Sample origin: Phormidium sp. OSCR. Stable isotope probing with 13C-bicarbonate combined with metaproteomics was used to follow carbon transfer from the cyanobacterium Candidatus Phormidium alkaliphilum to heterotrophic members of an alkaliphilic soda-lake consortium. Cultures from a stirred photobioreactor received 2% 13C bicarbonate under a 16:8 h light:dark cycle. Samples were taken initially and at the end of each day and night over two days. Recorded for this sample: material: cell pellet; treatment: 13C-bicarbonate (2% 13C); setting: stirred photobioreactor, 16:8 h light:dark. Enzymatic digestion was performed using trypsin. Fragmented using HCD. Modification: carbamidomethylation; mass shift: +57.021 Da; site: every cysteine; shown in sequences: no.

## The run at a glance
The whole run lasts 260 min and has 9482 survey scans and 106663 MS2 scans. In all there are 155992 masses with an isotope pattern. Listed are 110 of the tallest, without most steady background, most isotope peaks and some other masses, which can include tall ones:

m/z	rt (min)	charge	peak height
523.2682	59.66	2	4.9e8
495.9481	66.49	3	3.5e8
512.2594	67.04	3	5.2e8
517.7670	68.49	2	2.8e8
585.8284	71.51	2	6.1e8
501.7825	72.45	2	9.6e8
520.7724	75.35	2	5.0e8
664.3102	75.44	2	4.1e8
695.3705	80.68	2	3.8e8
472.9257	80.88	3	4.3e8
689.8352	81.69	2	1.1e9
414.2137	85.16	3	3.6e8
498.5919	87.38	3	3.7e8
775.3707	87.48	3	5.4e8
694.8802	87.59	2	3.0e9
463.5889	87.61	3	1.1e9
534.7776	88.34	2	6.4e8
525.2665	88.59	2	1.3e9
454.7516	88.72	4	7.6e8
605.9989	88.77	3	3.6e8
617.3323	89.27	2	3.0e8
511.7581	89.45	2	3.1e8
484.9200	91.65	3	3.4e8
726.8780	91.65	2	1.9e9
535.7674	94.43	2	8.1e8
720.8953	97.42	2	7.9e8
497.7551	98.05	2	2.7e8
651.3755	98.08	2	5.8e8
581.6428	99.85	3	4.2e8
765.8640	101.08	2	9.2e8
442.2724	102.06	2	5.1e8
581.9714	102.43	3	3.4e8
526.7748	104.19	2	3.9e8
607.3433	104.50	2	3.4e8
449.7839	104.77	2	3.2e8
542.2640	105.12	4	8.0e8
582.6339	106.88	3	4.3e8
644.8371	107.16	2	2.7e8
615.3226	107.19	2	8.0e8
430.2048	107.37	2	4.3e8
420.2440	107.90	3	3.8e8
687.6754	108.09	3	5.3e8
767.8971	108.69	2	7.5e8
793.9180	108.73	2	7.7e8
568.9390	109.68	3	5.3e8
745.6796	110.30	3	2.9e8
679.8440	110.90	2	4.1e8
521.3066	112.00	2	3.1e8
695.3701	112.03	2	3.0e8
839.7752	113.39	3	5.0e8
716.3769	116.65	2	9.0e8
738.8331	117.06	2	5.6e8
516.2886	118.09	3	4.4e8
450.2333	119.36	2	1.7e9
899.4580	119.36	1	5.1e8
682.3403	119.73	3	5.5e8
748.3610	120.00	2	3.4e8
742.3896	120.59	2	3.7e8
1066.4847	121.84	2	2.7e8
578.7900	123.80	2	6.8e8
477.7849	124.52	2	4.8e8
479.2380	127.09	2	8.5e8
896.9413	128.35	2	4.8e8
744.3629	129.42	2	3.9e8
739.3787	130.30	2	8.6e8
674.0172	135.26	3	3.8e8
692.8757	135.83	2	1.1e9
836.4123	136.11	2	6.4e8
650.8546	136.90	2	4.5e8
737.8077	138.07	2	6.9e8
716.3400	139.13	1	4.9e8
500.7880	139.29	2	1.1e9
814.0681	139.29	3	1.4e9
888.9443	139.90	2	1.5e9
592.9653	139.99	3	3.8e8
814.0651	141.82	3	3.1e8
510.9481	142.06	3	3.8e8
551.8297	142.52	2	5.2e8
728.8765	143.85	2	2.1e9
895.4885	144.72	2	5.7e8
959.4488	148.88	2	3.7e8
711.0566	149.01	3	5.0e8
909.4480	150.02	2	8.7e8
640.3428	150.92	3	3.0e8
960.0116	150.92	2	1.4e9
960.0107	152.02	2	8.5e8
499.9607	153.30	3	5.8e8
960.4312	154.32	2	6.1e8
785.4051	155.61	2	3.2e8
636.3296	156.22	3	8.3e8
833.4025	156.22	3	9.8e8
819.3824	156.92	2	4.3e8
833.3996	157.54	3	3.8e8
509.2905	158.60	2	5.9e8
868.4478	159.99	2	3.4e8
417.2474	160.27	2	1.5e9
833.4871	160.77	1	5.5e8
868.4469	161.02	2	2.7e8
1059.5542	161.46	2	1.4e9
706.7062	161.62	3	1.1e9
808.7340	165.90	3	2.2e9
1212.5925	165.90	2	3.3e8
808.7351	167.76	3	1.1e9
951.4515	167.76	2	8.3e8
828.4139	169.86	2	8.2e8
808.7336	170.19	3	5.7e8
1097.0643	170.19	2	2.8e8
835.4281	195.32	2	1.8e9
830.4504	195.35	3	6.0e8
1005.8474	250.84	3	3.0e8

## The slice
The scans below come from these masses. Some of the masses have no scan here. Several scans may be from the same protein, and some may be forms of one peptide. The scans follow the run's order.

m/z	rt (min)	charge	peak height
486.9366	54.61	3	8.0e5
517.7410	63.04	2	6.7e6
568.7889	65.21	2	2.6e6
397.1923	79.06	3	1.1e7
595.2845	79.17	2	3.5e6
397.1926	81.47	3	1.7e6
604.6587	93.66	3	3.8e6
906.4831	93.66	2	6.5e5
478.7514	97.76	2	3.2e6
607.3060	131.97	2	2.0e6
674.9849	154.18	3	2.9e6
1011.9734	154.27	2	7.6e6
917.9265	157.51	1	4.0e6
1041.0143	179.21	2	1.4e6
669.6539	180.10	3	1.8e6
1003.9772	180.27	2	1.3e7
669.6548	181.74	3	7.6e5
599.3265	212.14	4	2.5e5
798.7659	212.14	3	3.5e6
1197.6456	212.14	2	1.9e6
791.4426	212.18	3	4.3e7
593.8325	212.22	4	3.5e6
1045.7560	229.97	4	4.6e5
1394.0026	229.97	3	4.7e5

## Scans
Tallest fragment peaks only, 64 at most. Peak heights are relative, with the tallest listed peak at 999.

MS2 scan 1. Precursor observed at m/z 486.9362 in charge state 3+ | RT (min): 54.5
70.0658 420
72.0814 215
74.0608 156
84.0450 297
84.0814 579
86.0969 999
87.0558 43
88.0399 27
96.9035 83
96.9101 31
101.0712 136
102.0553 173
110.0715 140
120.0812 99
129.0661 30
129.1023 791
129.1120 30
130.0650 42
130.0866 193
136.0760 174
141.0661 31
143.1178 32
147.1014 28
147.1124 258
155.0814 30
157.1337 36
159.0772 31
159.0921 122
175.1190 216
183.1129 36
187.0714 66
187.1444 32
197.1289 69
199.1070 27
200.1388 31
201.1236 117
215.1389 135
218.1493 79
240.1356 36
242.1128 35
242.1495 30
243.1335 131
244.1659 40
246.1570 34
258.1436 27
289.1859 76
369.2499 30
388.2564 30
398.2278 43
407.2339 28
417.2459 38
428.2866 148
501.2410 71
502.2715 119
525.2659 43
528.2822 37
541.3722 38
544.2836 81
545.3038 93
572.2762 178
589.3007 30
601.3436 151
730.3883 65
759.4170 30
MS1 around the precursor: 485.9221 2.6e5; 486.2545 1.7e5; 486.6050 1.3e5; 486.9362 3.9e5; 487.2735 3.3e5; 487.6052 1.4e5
Best match: RDAASAKLEELQK, 90%
Assignments: 147.1124 = y1, 74.0608 = y1++, 388.2564 = y3, 759.4170 = y6, 501.2410 = b5, 572.2762 = b6, 407.2339 = b8++, 129.1023 = y1-H2O, 130.0866 = y1-NH3, 258.1436 = y2-NH3, 398.2278 = b8-H2O++, 129.1120 = a1, 544.2836 = a6, 84.0450 = imm. E-H2O, 84.0814 = imm. K-NH3, 86.0969 = imm. L/I, 88.0399 = imm. D, 101.0712 = imm. Q, 102.0553 = imm. E

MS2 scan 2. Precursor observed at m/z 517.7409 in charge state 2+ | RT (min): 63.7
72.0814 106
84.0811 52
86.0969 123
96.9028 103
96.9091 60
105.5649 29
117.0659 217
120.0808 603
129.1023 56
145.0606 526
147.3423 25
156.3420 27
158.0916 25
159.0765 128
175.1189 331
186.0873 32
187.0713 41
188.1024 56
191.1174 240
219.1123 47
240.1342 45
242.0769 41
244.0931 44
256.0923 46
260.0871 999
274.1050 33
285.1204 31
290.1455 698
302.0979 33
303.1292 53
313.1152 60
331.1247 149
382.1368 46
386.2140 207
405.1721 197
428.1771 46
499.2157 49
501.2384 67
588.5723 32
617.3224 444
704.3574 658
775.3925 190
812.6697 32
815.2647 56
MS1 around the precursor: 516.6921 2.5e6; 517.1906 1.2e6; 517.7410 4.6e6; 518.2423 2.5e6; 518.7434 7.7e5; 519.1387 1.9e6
Best match: SGDASVLDDR, 99%
Assignments: 175.1189 = y1, 290.1455 = y2, 405.1721 = y3, 617.3224 = y5, 704.3574 = y6, 775.3925 = y7, 145.0606 = b2, 260.0871 = b3, 331.1247 = b4, 158.0916 = y1-NH3, 242.0769 = b3-H2O, 313.1152 = b4-H2O, 499.2157 = b6-H2O, 117.0659 = a2, 303.1292 = a4, 159.0765 = internal AS, 187.0713 = internal DA, 244.0931 = internal GDA, 256.0923 = internal DAS-H2O, 274.1050 = internal DAS, 72.0814 = imm. V, 86.0969 = imm. L/I

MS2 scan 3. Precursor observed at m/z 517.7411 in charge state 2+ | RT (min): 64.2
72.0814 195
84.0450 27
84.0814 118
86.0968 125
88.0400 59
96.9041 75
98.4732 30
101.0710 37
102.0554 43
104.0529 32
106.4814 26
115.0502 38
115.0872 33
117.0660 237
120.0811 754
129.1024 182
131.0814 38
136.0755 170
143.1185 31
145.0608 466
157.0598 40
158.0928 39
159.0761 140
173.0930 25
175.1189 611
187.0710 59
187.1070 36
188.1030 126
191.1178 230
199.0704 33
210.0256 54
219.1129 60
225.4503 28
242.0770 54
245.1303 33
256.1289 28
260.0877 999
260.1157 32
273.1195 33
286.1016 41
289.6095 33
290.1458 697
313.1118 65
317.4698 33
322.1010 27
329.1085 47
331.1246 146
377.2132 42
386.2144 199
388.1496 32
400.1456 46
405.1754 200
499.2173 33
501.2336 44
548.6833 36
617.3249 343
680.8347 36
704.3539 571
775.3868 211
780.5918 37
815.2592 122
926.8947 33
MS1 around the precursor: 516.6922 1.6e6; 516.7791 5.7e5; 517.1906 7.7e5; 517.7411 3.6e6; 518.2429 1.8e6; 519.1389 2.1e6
The same precursor as scan 2. The peaks in common include that scan's b3, b4, y1, y2, y3, y5, y6 and y7.
Best match: SGDASVLDDR, 99%
Assignments: 175.1189 = y1, 290.1458 = y2, 405.1754 = y3, 617.3249 = y5, 704.3539 = y6, 775.3868 = y7, 145.0608 = b2, 260.0877 = b3, 331.1246 = b4, 158.0928 = y1-NH3, 273.1195 = y2-NH3, 388.1496 = y3-NH3, 501.2336 = y4-NH3, 242.0770 = b3-H2O, 313.1118 = b4-H2O, 400.1456 = b5-H2O, 499.2173 = b6-H2O, 117.0660 = a2, 131.0814 = internal AS-CO, 159.0761 = internal AS, 187.0710 = internal DA, 187.1070 = internal SV, 72.0814 = imm. V, 86.0968 = imm. L/I, 88.0400 = imm. D

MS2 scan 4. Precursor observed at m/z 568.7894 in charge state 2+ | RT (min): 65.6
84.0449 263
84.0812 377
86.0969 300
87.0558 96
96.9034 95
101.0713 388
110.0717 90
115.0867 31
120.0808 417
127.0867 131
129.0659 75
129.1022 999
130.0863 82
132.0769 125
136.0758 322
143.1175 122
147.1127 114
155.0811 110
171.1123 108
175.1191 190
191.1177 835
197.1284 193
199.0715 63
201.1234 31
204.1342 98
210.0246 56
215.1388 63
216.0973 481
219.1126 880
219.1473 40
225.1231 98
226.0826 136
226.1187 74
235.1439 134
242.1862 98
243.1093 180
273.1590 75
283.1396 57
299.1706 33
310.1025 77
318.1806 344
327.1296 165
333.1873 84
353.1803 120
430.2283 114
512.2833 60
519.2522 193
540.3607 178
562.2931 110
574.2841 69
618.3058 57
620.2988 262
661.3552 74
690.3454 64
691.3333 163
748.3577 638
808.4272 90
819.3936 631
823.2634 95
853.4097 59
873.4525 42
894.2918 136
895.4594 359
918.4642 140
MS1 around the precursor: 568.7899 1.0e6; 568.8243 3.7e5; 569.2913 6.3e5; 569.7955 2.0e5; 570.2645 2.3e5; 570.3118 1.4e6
Best match: AFVAGATGETGR, 99%
Assignments: 175.1191 = y1, 333.1873 = y3, 519.2522 = y5, 620.2988 = y6, 691.3333 = y7, 748.3577 = y8, 819.3936 = y9, 918.4642 = y10, 219.1126 = b2, 318.1806 = b3, 191.1177 = a2, 299.1706 = internal VAGA, 84.0449 = imm. E-H2O, 120.0808 = imm. F

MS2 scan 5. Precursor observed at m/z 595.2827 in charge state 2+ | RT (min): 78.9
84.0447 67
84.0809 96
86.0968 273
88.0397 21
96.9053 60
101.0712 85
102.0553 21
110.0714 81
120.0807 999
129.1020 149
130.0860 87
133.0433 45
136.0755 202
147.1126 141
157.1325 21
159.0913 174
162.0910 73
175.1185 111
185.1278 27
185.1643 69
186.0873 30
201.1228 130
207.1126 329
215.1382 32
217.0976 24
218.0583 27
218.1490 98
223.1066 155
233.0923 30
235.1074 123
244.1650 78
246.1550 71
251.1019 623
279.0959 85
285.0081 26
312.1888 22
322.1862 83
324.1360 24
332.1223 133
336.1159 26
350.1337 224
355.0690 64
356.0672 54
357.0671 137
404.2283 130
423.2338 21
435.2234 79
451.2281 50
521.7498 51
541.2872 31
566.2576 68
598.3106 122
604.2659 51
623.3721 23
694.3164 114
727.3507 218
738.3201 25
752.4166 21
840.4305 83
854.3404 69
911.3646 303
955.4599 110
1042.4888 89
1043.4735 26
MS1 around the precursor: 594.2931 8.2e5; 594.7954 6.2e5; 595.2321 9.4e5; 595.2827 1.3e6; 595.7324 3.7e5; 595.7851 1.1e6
Best match: FSDIEGHWAK, 99%
Assignments: 147.1126 = y1, 218.1490 = y2, 404.2283 = y3, 541.2872 = y4, 598.3106 = y5, 727.3507 = y6, 840.4305 = y7, 955.4599 = y8, 1042.4888 = y9, 521.7498 = y9++, 235.1074 = b2, 350.1337 = b3, 129.1020 = y1-H2O, 130.0860 = y1-NH3, 201.1228 = y2-NH3, 217.0976 = b2-H2O, 332.1223 = b3-H2O, 207.1126 = a2, 84.0447 = imm. E-H2O, 84.0809 = imm. K-NH3, 86.0968 = imm. L/I, 88.0397 = imm. D, 102.0553 = imm. E, 110.0714 = imm. H, 120.0807 = imm. F, 159.0913 = imm. W

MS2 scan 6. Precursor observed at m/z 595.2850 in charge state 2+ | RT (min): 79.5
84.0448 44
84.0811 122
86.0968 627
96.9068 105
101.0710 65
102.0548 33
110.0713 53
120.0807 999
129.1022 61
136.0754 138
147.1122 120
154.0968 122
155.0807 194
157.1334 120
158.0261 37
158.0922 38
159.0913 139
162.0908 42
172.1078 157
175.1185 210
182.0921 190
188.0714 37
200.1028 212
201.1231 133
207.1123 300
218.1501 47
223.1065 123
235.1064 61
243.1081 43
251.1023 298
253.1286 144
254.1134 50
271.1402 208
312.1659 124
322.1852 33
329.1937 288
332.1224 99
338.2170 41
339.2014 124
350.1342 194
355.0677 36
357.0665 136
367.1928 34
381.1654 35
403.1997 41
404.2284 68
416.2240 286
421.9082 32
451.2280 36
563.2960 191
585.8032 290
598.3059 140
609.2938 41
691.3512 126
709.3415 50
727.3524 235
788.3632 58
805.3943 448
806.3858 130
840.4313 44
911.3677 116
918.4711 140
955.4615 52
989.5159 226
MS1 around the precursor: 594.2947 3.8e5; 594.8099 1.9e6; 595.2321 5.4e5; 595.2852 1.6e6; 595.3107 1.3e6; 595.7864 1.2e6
Same precursor as scan 5. The peaks in common include that scan's b3, y1, y2, y3, y5, y6, y7 and y8.
Best match: FSDIEGHWAK, 99%
Assignments: 147.1122 = y1, 218.1501 = y2, 404.2284 = y3, 598.3059 = y5, 727.3524 = y6, 840.4313 = y7, 955.4615 = y8, 235.1064 = b2, 350.1342 = b3, 129.1022 = y1-H2O, 201.1231 = y2-NH3, 709.3415 = y6-H2O, 332.1224 = b3-H2O, 207.1123 = a2, 381.1654 = internal GHW, 84.0448 = imm. E-H2O, 84.0811 = imm. K-NH3, 86.0968 = imm. L/I, 102.0548 = imm. E, 110.0713 = imm. H, 120.0807 = imm. F, 159.0913 = imm. W
Likely co-fragmented peptide: QAAINQFSPGR [z=2] - 175.1185 = y1, 200.1028 = b2, 271.1402 = b3, 329.1937 = y3, 416.2240 = y4, 563.2960 = y5, 691.3512 = y6, 805.3943 = y7, 918.4711 = y8, 989.5159 = y9

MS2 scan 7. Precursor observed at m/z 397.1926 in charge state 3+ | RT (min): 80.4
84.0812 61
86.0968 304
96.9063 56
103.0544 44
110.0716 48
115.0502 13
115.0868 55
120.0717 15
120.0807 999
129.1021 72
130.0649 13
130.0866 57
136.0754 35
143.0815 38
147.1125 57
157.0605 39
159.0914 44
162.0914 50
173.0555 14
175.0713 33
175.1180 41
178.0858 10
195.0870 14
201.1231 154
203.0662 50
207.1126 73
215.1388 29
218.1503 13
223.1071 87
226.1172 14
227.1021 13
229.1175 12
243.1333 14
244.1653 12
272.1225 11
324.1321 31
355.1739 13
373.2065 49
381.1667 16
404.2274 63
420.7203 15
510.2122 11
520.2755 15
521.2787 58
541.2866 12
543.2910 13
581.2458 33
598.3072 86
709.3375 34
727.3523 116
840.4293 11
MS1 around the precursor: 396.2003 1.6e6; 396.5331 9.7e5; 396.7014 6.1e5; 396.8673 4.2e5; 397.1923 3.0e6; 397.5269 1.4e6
Same neutral mass as scan 6, at another charge. Shared peaks include scan 6's y1, y2, y3, y5, y6 and y7.
Best match: FSDIEGHWAK, 99%
Assignments: 147.1125 = y1, 218.1503 = y2, 404.2274 = y3, 541.2866 = y4, 598.3072 = y5, 727.3523 = y6, 840.4293 = y7, 420.7203 = y7++, 129.1021 = y1-H2O, 130.0866 = y1-NH3, 201.1231 = y2-NH3, 709.3375 = y6-H2O, 355.1739 = y6-H2O++, 207.1126 = a2, 175.0713 = internal SD-CO, 195.0870 = internal GH, 203.0662 = internal SD, 215.1388 = internal IE-CO, 229.1175 = internal DI, 243.1333 = internal IE, 324.1321 = internal EGH, 381.1667 = internal GHW, 84.0812 = imm. K-NH3, 86.0968 = imm. L/I, 110.0716 = imm. H, 120.0807 = imm. F, 159.0914 = imm. W

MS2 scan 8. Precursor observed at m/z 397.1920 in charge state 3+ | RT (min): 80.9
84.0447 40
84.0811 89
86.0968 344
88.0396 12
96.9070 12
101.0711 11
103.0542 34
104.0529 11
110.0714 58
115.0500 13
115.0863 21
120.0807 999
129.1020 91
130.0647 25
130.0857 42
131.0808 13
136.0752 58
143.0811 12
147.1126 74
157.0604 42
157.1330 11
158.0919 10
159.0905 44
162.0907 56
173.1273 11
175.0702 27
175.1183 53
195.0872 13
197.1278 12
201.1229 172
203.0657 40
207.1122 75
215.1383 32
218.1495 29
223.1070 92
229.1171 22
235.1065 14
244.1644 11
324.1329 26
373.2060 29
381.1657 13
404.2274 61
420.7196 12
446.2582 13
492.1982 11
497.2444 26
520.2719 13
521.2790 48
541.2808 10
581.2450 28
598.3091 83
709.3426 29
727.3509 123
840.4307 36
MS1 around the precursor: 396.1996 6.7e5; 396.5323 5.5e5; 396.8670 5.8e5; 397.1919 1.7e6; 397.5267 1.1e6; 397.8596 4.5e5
The same neutral mass as scan 6, at another charge. Shared peaks include scan 6's b2, y1, y2, y3, y5, y6 and y7.
Best match: FSDIEGHWAK, 99%
Assignments: 147.1126 = y1, 218.1495 = y2, 404.2274 = y3, 541.2808 = y4, 598.3091 = y5, 727.3509 = y6, 840.4307 = y7, 420.7196 = y7++, 235.1065 = b2, 129.1020 = y1-H2O, 130.0857 = y1-NH3, 201.1229 = y2-NH3, 709.3426 = y6-H2O, 207.1122 = a2, 175.0702 = internal SD-CO, 195.0872 = internal GH, 203.0657 = internal SD, 229.1171 = internal DI, 381.1657 = internal GHW, 84.0447 = imm. E-H2O, 84.0811 = imm. K-NH3, 86.0968 = imm. L/I, 88.0396 = imm. D, 110.0714 = imm. H, 120.0807 = imm. F, 159.0905 = imm. W

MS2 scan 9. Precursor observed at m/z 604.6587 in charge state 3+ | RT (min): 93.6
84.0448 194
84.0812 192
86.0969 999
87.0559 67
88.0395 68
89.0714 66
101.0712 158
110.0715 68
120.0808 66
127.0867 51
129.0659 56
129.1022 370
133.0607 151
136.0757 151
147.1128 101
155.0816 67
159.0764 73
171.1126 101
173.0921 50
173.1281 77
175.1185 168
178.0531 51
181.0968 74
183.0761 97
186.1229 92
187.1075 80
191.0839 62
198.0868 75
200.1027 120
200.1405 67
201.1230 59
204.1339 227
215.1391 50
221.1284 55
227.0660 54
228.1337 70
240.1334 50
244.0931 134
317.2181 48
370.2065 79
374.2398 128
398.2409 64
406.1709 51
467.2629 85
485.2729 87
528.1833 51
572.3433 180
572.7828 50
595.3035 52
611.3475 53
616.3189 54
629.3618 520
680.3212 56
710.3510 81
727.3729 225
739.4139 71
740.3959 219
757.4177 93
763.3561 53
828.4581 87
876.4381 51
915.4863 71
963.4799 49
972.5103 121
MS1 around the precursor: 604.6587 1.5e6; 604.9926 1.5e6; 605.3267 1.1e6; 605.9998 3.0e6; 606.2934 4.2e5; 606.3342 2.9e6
Best match: DQKLGANIGSAQGPTGLGK, 99%
Assignments: 147.1128 = y1, 204.1339 = y2, 317.2181 = y3, 374.2398 = y4, 572.3433 = y6, 629.3618 = y7, 757.4177 = y8, 828.4581 = y9, 915.4863 = y10, 972.5103 = y11, 244.0931 = b2, 485.2729 = b4, 727.3729 = b7, 129.1022 = y1-H2O, 186.1229 = y2-H2O, 187.1075 = y2-NH3, 611.3475 = y7-H2O, 739.4139 = y8-H2O, 740.3959 = y8-NH3, 370.2065 = y8-H2O++, 227.0660 = b2-NH3, 467.2629 = b4-H2O, 710.3510 = b7-NH3, 88.0395 = a1, 127.0867 = internal GP-CO, 129.0659 = internal GA, 155.0816 = internal GP, 159.0764 = internal SA, 171.1126 = internal LG, 200.1027 = internal AQ, 200.1405 = internal NI-CO, 228.1337 = internal NI, 84.0448 = imm. Q-NH3, 84.0812 = imm. K-NH3, 86.0969 = imm. L/I, 87.0559 = imm. N, 101.0712 = imm. Q

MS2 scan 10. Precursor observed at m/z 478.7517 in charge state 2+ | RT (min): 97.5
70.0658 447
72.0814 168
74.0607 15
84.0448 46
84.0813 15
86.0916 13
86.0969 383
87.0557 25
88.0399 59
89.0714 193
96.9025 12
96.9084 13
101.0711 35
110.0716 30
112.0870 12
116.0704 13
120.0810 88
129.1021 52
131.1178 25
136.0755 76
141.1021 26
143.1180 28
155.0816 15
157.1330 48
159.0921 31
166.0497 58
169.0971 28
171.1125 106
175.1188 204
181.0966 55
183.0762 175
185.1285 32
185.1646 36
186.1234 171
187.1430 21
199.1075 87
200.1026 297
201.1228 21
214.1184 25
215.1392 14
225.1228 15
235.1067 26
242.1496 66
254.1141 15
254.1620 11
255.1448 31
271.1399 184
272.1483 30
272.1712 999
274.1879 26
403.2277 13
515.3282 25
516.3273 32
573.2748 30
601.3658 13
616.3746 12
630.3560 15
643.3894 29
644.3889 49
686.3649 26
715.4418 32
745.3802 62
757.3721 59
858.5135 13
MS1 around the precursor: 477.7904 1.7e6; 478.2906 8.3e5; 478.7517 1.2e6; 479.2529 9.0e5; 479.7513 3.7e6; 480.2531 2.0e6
Best match: QAAIPDWR, 80%; none of these, 20%
From: Uncharacterized protein (NIES30_17700, A0A1U7J299, Phormidium tenue), if the peptide is right
Assignments: 175.1188 = y1, 573.2748 = y4, 686.3649 = y5, 200.1026 = b2, 271.1399 = b3, 183.0762 = b2-NH3, 254.1141 = b3-NH3, 101.0711 = a1, 70.0658 = imm. P, 84.0448 = imm. Q-NH3, 86.0969 = imm. L/I, 88.0399 = imm. D, 112.0870 = imm. R-NH3, 159.0921 = imm. W

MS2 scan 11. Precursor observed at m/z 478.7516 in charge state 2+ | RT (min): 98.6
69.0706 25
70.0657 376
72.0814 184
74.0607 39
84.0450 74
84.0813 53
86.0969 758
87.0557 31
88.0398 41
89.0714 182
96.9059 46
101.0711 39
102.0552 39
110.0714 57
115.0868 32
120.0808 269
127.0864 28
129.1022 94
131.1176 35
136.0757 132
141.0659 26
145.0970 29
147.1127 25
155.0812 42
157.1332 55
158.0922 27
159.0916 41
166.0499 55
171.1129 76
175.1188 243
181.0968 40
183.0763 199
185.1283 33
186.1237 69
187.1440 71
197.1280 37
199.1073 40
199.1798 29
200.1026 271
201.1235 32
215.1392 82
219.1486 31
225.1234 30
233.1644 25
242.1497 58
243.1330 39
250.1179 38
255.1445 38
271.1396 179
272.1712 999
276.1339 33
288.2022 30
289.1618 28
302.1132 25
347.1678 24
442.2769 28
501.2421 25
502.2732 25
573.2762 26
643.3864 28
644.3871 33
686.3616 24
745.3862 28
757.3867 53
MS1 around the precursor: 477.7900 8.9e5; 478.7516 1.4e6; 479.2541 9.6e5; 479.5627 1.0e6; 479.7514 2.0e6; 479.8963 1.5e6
Best match: QAAIPDWR, 90%
From: Uncharacterized protein (NIES30_17700, A0A1U7J299, Phormidium tenue)
Assignments: 175.1188 = y1, 573.2762 = y4, 686.3616 = y5, 200.1026 = b2, 271.1396 = b3, 158.0922 = y1-NH3, 183.0763 = b2-NH3, 101.0711 = a1, 70.0657 = imm. P, 84.0450 = imm. Q-NH3, 86.0969 = imm. L/I, 88.0398 = imm. D, 159.0916 = imm. W

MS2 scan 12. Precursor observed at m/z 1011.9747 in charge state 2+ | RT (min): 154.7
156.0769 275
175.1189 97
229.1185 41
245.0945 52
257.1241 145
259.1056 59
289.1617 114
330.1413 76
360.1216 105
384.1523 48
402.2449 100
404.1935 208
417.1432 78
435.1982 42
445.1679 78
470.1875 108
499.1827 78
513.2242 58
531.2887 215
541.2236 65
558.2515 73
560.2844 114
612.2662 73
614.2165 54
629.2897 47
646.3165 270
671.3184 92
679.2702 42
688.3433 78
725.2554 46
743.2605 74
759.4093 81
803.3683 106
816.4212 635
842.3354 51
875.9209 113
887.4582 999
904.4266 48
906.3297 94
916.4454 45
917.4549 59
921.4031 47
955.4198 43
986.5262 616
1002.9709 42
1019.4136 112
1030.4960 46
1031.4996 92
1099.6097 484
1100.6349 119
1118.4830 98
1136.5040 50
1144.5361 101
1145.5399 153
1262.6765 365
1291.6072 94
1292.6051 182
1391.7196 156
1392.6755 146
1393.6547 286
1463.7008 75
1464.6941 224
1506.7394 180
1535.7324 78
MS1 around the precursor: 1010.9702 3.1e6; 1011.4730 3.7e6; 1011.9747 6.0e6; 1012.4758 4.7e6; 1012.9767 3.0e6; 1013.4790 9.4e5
Best match: GGTGPM[Oxidation]DEYLVAGIDEINR, 99%
Assignments: 175.1189 = y1, 289.1617 = y2, 402.2449 = y3, 531.2887 = y4, 646.3165 = y5, 816.4212 = y7, 887.4582 = y8, 986.5262 = y9, 1099.6097 = y10, 1262.6765 = y11, 1391.7196 = y12, 1506.7394 = y13, 875.9209 = y15++, 904.4266 = y16++, 1136.5040 = b11, 629.2897 = y5-NH3, 743.2605 = b8-H2O, 906.3297 = b9-H2O, 1019.4136 = b10-H2O, 1118.4830 = b11-H2O, 1002.9709 = prec-H2O++, 229.1185 = internal ID, 245.0945 = internal PM[Oxidation], 360.1216 = internal PM[Oxidation]D, 417.1432 = internal GPM[Oxidation]D

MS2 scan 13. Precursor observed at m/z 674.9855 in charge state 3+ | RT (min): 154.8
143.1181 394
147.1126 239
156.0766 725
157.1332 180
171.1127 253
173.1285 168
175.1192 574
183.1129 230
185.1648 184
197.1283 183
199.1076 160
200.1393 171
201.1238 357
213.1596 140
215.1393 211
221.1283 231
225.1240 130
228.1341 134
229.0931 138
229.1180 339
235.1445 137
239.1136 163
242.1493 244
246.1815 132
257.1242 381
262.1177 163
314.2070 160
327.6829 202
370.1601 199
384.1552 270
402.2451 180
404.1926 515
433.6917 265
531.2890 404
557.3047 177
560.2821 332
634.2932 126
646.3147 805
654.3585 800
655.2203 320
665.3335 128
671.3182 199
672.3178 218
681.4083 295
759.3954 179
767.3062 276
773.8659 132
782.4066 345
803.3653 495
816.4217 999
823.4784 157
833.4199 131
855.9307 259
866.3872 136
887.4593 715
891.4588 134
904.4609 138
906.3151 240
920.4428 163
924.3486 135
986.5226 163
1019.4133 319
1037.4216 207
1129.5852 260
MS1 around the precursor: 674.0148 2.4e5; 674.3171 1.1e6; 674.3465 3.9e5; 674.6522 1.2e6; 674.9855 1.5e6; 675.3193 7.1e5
Same neutral mass as scan 12, in a different charge state and at about the same time. Recurring here: that scan's y1, y3, y4, y5, y7, y8 and y9.
Best match: GGTGPM[Oxidation]DEYLVAGIDEINR, 99%
Assignments: 175.1192 = y1, 402.2451 = y3, 531.2890 = y4, 646.3147 = y5, 759.3954 = y6, 816.4217 = y7, 887.4593 = y8, 986.5226 = y9, 924.3486 = b9, 1037.4216 = b10, 1019.4133 = b10-H2O, 228.1341 = internal VAG, 242.1493 = internal AGI

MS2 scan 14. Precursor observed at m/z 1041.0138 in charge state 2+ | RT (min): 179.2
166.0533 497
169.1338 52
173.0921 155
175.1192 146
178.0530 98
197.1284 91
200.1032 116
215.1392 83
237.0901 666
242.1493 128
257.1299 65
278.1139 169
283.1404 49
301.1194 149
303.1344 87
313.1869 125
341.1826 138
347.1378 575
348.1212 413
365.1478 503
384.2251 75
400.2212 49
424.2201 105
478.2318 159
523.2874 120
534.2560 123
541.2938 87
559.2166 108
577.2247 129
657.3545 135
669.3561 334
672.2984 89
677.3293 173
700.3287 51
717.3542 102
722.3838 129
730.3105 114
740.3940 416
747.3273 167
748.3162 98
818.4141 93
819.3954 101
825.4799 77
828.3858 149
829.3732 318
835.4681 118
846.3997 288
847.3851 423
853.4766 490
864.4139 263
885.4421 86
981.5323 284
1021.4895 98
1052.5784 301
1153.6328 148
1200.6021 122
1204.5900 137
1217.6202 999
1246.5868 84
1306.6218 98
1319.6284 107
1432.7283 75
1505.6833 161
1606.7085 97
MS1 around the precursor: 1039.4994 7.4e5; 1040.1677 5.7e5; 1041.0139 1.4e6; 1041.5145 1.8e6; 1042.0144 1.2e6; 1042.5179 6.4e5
Best match: unidentified

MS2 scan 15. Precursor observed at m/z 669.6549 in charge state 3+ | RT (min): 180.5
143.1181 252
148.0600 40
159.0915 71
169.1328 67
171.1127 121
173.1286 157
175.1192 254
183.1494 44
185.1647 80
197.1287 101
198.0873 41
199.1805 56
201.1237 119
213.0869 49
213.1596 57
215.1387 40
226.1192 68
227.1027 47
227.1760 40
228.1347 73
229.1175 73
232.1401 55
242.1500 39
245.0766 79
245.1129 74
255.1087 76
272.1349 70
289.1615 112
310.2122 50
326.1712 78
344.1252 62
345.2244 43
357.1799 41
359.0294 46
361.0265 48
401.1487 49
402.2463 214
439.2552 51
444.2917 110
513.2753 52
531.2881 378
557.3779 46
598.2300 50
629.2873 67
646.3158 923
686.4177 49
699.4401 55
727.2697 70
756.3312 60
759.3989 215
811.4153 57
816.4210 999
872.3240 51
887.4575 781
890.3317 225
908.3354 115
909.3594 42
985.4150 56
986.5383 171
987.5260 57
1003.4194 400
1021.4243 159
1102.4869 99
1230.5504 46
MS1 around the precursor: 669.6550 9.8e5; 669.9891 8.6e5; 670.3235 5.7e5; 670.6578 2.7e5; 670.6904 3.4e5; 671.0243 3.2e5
Relative to scan 13, this peptide measures about 15.99 Da lighter. Recurring here: scan 13's y1, y3, y4, y5, y6, y7 and y8. Shifted by that mass: that scan's b10 to 1021.4243.
Best match: GGTGPMDEYLVAGIDEINR, 99%
Assignments: 175.1192 = y1, 289.1615 = y2, 402.2463 = y3, 531.2881 = y4, 646.3158 = y5, 759.3989 = y6, 816.4210 = y7, 887.4575 = y8, 1021.4243 = b10, 272.1349 = y2-NH3, 513.2753 = y4-H2O, 629.2873 = y5-NH3, 198.0873 = b3-H2O, 255.1087 = b4-H2O, 598.2300 = b7-H2O, 727.2697 = b8-H2O, 890.3317 = b9-H2O, 1003.4194 = b10-H2O, 1102.4869 = b11-H2O, 1230.5504 = b13-H2O, 143.1181 = internal VA-CO, 171.1127 = internal VA, 185.1647 = internal LV-CO, 201.1237 = internal ID-CO, 213.1596 = internal LV, 228.1347 = internal IN, 229.1175 = internal ID, 242.1500 = internal AGI, 245.0766 = internal DE, 344.1252 = internal PMD, 401.1487 = internal GPMD

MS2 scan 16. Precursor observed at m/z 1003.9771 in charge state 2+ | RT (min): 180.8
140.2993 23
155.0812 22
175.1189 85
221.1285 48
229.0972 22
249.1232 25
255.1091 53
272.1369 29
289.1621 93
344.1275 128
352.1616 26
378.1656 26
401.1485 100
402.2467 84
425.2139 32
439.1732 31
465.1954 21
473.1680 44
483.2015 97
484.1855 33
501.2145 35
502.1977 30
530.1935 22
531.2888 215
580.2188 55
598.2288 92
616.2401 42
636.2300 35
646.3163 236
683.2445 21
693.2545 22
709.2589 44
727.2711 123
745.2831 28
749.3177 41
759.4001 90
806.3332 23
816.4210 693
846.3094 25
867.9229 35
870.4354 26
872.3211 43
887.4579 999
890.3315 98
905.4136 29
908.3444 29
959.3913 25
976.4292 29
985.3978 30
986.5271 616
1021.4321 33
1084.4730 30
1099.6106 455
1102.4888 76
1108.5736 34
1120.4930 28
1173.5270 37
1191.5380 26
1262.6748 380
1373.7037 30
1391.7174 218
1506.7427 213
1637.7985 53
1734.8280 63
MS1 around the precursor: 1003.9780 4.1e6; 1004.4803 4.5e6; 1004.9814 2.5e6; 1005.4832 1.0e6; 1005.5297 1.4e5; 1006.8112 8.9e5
Same neutral mass as scan 15, at another charge and at about the same time. The peaks in common include that scan's y1, y2, y3, y4, y5, y6, y7 and y8.
Best match: GGTGPMDEYLVAGIDEINR, 99%
Assignments: 175.1189 = y1, 289.1621 = y2, 402.2467 = y3, 531.2888 = y4, 646.3163 = y5, 759.4001 = y6, 816.4210 = y7, 887.4579 = y8, 986.5271 = y9, 1099.6106 = y10, 1262.6748 = y11, 1391.7174 = y12, 1506.7427 = y13, 1637.7985 = y14, 1734.8280 = y15, 867.9229 = y15++, 501.2145 = b6, 616.2401 = b7, 745.2831 = b8, 908.3444 = b9, 1021.4321 = b10, 1120.4930 = b11, 1191.5380 = b12, 272.1369 = y2-NH3, 870.4354 = y8-NH3, 1373.7037 = y12-H2O, 255.1091 = b4-H2O, 352.1616 = b5-H2O, 483.2015 = b6-H2O, 598.2288 = b7-H2O, 727.2711 = b8-H2O, 890.3315 = b9-H2O, 1102.4888 = b11-H2O, 1173.5270 = b12-H2O, 155.0812 = internal GP, 344.1275 = internal PMD, 401.1485 = internal GPMD, 473.1680 = internal PMDE, 636.2300 = internal PMDEY, 749.3177 = internal PMDEYL

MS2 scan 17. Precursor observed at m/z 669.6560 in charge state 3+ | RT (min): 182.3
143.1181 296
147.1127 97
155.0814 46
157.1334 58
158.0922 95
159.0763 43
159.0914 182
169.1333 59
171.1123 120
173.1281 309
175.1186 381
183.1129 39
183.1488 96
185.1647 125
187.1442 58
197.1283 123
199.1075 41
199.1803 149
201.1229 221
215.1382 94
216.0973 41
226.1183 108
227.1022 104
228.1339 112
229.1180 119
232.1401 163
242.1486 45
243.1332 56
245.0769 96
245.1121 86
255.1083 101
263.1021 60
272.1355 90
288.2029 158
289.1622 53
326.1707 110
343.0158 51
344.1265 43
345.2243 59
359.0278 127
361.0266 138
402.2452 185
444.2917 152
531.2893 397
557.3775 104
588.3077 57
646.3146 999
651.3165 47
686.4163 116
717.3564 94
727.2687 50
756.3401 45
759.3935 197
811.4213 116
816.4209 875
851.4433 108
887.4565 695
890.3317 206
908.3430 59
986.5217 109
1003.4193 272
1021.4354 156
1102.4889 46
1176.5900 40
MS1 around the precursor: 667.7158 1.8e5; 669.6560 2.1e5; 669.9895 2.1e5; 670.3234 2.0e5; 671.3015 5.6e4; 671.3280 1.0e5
The same precursor as scan 15, but 2 min later. The peaks in common include scan 15's y1, y2, y3, y4, y5, y6, y7 and y8.
Best match: GGTGPMDEYLVAGIDEINR, 99%
Assignments: 175.1186 = y1, 289.1622 = y2, 402.2452 = y3, 531.2893 = y4, 646.3146 = y5, 759.3935 = y6, 816.4209 = y7, 887.4565 = y8, 986.5217 = y9, 216.0973 = b3, 908.3430 = b9, 1021.4354 = b10, 158.0922 = y1-NH3, 272.1355 = y2-NH3, 255.1083 = b4-H2O, 727.2687 = b8-H2O, 890.3317 = b9-H2O, 1003.4193 = b10-H2O, 1102.4889 = b11-H2O, 143.1181 = internal VA-CO, 155.0814 = internal GP, 159.0763 = internal GT, 171.1123 = internal VA, 201.1229 = internal ID-CO, 215.1382 = internal EI-CO, 228.1339 = internal IN, 229.1180 = internal ID, 242.1486 = internal AGI, 243.1332 = internal EI, 245.0769 = internal DE, 344.1265 = internal PMD

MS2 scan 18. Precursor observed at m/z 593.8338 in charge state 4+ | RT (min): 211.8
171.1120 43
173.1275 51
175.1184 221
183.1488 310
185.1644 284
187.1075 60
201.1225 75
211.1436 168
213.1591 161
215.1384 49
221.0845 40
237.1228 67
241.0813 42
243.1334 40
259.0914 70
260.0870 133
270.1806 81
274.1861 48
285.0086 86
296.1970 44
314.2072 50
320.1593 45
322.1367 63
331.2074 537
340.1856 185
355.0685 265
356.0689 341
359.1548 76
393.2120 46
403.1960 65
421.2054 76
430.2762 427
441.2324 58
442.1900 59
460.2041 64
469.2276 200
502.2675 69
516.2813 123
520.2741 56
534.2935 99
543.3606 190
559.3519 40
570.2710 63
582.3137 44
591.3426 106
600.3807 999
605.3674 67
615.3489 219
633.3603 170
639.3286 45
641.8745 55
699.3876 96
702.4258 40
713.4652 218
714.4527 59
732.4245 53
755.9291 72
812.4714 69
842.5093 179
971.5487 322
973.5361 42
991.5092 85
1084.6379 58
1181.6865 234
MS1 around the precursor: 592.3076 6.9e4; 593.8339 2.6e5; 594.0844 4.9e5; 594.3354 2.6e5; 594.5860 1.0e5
Best match: LVTYGVVSGDVTPIEEIGLVGVR, 99%
Assignments: 175.1184 = y1, 274.1861 = y2, 331.2074 = y3, 430.2762 = y4, 543.3606 = y5, 600.3807 = y6, 713.4652 = y7, 842.5093 = y8, 971.5487 = y9, 1084.6379 = y10, 1181.6865 = y11, 591.3426 = y11++, 641.8745 = y12++, 213.1591 = b2, 314.2072 = b3, 534.2935 = b5, 633.3603 = b6, 732.4245 = b7, 991.5092 = b10, 296.1970 = b3-H2O, 516.2813 = b5-H2O, 615.3489 = b6-H2O, 185.1644 = a2, 605.3674 = a6, 171.1120 = internal IG, 173.1275 = internal VT-CO, 183.1488 = internal PI-CO, 187.1075 = internal VS, 201.1225 = internal VT, 211.1436 = internal PI, 215.1384 = internal IE-CO, 241.0813 = internal EE-H2O, 243.1334 = internal IE, 259.0914 = internal EE, 260.0870 = internal SGD, 270.1806 = internal GLV, 320.1593 = internal YGV, 322.1367 = internal TYG, 340.1856 = internal PIE, 359.1548 = internal VSGD, 421.2054 = internal VTYG, 441.2324 = internal TPIE, 469.2276 = internal PIEE, 582.3137 = internal PIEEI, 639.3286 = internal PIEEIG

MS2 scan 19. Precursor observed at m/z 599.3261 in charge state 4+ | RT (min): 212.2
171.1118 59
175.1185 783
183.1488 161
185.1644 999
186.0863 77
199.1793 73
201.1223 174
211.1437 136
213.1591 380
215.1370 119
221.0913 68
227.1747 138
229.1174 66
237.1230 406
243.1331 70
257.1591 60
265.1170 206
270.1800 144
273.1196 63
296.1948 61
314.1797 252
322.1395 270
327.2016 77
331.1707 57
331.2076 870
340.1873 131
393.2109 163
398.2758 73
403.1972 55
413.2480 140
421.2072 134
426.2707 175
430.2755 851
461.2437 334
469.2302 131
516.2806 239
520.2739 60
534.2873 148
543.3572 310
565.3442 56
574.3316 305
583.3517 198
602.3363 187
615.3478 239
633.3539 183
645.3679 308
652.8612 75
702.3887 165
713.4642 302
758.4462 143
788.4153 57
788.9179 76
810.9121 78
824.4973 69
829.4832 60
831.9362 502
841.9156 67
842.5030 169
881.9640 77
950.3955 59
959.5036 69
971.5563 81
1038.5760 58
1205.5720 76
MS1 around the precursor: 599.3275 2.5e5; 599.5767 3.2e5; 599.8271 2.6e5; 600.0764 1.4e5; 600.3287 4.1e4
Relative to scan 18, the neutral mass is about 21.97 Da heavier. The peaks in common include that scan's b5, b6, y1, y3, y4, y5, y7 and y8. Shifted by that mass, divided by the ion's charge: that scan's y11++ to 602.3363, y12++ to 652.8612.
Best match: LVTYGVVSGDVTPIEEIGLVGVR plus a sodium ion in place of a proton (+21.982 Da), site not determined, 90%
Assignments: 175.1185 = y1, 331.2076 = y3, 430.2755 = y4, 543.3572 = y5, 713.4642 = y7, 842.5030 = y8, 602.3363 = y11++, 652.8612 = y12++, 702.3887 = y13++, 788.4153 = y15++, 831.9362 = y16++, 959.5036 = y19++, 213.1591 = b2, 534.2873 = b5, 633.3539 = b6, 257.1591 = y2-NH3, 314.1797 = y3-NH3, 413.2480 = y4-NH3, 583.3517 = y6-NH3, 824.4973 = y8-H2O, 296.1948 = b3-H2O, 516.2806 = b5-H2O, 615.3478 = b6-H2O, 185.1644 = a2, 171.1118 = internal IG, 183.1488 = internal PI-CO, 201.1223 = internal VT, 211.1437 = internal PI, 215.1370 = internal EI-CO, 221.0913 = internal YG, 237.1230 = internal TY-CO, 243.1331 = internal EI, 265.1170 = internal TY, 270.1800 = internal GLV, 322.1395 = internal TYG, 327.2016 = internal GLVG, 421.2072 = internal VTYG, 788.9179 = y15++ iso1

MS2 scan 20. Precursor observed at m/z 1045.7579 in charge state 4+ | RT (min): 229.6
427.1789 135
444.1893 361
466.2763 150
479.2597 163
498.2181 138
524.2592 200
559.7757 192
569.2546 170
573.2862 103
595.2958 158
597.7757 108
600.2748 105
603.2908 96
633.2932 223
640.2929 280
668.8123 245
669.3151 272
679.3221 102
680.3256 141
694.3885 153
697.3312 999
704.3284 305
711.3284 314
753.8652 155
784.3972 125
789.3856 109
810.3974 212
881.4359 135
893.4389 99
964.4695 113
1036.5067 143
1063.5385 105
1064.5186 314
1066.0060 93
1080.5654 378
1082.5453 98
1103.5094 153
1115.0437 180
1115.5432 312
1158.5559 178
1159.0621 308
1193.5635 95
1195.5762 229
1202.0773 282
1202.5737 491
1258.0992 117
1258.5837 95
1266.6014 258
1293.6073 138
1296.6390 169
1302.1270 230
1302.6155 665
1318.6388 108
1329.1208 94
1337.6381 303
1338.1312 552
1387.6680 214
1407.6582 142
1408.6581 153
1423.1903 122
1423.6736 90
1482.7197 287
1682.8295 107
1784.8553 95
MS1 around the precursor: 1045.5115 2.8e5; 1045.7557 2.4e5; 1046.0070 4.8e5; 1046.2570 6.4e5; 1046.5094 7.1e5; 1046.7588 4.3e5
Best match: MSPQPGVPAEEAAAAVAAESSTGTWTTVWTDGLTDLDRYK, 90%
Assignments: 466.2763 = y3, 694.3885 = y5, 1080.5654 = y9, 1195.5762 = y10, 1296.6390 = y11, 1482.7197 = y12, 1682.8295 = y14, 595.2958 = y15+++, 1064.5186 = y18++, 1115.0437 = y19++, 1158.5559 = y20++, 1202.0773 = y21++, 1266.6014 = y22++, 1302.1270 = y23++, 1337.6381 = y24++, 444.1893 = b4, 697.3312 = b7, 1407.6582 = b15, 893.4389 = y7-NH3, 1063.5385 = y9-NH3, 1193.5635 = y21-NH3++, 1258.0992 = y22-NH3++, 1293.6073 = y23-NH3++, 1329.1208 = y24-NH3++, 679.3221 = b7-H2O, 427.1789 = internal PAEE, 479.2597 = internal PQPGV, 498.2181 = internal PAEEA, 569.2546 = internal PAEEAA, 1115.5432 = y19++ iso1, 1159.0621 = y20++ iso1, 1202.5737 = y21++ iso1, 1338.1312 = y24++ iso1, 1408.6581 = b15 iso1

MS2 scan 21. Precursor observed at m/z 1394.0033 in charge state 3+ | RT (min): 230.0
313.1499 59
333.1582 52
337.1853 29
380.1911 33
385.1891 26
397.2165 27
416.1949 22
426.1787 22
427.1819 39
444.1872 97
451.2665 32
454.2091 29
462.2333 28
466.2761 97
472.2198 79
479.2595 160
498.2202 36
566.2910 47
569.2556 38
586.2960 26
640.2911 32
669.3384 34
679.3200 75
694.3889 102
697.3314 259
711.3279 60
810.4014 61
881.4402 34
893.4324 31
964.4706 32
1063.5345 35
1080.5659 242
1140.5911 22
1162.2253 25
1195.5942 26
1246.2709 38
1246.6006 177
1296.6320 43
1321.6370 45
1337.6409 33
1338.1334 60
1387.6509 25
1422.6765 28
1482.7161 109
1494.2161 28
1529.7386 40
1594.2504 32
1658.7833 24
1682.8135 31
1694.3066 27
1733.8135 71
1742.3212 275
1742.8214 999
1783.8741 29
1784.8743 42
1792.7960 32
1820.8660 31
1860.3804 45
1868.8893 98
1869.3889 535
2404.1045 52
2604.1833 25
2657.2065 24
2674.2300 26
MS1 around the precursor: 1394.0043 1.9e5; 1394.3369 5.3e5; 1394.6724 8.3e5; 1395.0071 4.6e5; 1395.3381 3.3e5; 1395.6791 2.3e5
The same neutral mass as scan 20, in a different charge state and at about the same time. Shared peaks include that scan's y3, y5, y9, y10, y11, y12, y14 and y24++.
Best match: MSPQPGVPAEEAAAAVAAESSTGTWTTVWTDGLTDLDRYK, 90%
Assignments: 466.2761 = y3, 694.3889 = y5, 1080.5659 = y9, 1195.5942 = y10, 1296.6320 = y11, 1482.7161 = y12, 1682.8135 = y14, 1783.8741 = y15, 2674.2300 = y24, 1337.6409 = y24++, 1422.6765 = y26++, 1742.3212 = y33++, 1868.8893 = y36++, 444.1872 = b4, 697.3314 = b7, 893.4324 = y7-NH3, 1063.5345 = y9-NH3, 2657.2065 = y24-NH3, 1733.8135 = y33-NH3++, 1860.3804 = y36-NH3++, 426.1787 = b4-H2O, 679.3200 = b7-H2O, 416.1949 = a4, 669.3384 = a7, 313.1499 = internal SPQ, 380.1911 = internal PQPG, 427.1819 = internal PAEE, 479.2595 = internal PQPGV, 498.2202 = internal PAEEA, 569.2556 = internal PAEEAA, 1338.1334 = y24++ iso1, 1742.8214 = y33++ iso1, 1784.8743 = y15 iso1

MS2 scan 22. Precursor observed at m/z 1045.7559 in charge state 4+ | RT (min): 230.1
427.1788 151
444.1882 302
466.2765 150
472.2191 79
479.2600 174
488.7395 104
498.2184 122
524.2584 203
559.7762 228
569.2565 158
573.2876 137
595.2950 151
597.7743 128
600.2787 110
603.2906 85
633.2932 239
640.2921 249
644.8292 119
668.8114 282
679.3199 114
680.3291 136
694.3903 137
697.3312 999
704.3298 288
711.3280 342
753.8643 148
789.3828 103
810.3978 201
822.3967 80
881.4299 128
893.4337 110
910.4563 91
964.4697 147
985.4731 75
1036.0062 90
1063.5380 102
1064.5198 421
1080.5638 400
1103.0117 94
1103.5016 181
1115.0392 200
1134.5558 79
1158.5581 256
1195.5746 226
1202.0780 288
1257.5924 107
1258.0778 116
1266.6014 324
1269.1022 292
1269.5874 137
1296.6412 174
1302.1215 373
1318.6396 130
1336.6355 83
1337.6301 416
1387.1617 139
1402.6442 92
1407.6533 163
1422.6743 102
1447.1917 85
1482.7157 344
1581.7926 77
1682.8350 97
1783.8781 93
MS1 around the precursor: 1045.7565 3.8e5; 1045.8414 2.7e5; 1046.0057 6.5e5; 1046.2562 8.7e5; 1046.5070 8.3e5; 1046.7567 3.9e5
The same neutral mass as scan 21, at another charge and at about the same time. The peaks in common include that scan's y9, y10, y11, y12, y14, y15, y24++ and y26++.
Best match: MSPQPGVPAEEAAAAVAAESSTGTWTTVWTDGLTDLDRYK, 99%
Assignments: 466.2765 = y3, 694.3903 = y5, 910.4563 = y7, 1080.5638 = y9, 1195.5746 = y10, 1296.6412 = y11, 1482.7157 = y12, 1581.7926 = y13, 1682.8350 = y14, 1783.8781 = y15, 595.2950 = y15+++, 985.4731 = y16++, 1036.0062 = y17++, 1064.5198 = y18++, 1115.0392 = y19++, 1158.5581 = y20++, 1202.0780 = y21++, 1266.6014 = y22++, 1302.1215 = y23++, 1337.6301 = y24++, 1387.1617 = y25++, 1422.6743 = y26++, 444.1882 = b4, 697.3312 = b7, 1336.6355 = b14, 1407.6533 = b15, 893.4337 = y7-NH3, 1063.5380 = y9-NH3, 1257.5924 = y22-H2O++, 1258.0778 = y22-NH3++, 679.3199 = b7-H2O, 427.1788 = internal PAEE, 479.2600 = internal PQPGV, 498.2184 = internal PAEEA, 569.2565 = internal PAEEAA

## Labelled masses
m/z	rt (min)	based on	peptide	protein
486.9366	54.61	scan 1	RDAASAKLEELQK	-
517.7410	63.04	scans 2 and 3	SGDASVLDDR	-
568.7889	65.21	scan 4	AFVAGATGETGR	-
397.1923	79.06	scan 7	FSDIEGHWAK	-
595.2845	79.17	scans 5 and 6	FSDIEGHWAK	-
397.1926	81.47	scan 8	FSDIEGHWAK	-
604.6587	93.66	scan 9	DQKLGANIGSAQGPTGLGK	-
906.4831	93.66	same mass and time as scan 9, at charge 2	DQKLGANIGSAQGPTGLGK	-
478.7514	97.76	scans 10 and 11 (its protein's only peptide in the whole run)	QAAIPDWR	Uncharacterized protein (A0A1U7J299) (rests on one peptide)
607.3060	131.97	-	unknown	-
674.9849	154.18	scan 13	GGTGPM[Oxidation]DEYLVAGIDEINR	-
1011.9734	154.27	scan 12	GGTGPM[Oxidation]DEYLVAGIDEINR	-
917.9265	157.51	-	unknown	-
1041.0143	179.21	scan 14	unknown	-
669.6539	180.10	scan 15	GGTGPMDEYLVAGIDEINR	-
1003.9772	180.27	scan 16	GGTGPMDEYLVAGIDEINR	-
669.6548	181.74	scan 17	GGTGPMDEYLVAGIDEINR	-
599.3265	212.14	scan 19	LVTYGVVSGDVTPIEEIGLVGVR plus a sodium ion in place of a proton (+21.982 Da), site not determined	-
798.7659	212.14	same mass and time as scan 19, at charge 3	LVTYGVVSGDVTPIEEIGLVGVR with a sodium ion in place of a proton (+21.982 Da); the site is not settled	-
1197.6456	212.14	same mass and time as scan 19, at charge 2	LVTYGVVSGDVTPIEEIGLVGVR with a sodium ion in place of a proton (+21.982 Da); the site is not settled	-
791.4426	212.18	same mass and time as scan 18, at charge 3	LVTYGVVSGDVTPIEEIGLVGVR	-
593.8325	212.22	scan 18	LVTYGVVSGDVTPIEEIGLVGVR	-
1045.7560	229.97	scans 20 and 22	MSPQPGVPAEEAAAAVAAESSTGTWTTVWTDGLTDLDRYK	-
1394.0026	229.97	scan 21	MSPQPGVPAEEAAAAVAAESSTGTWTTVWTDGLTDLDRYK	-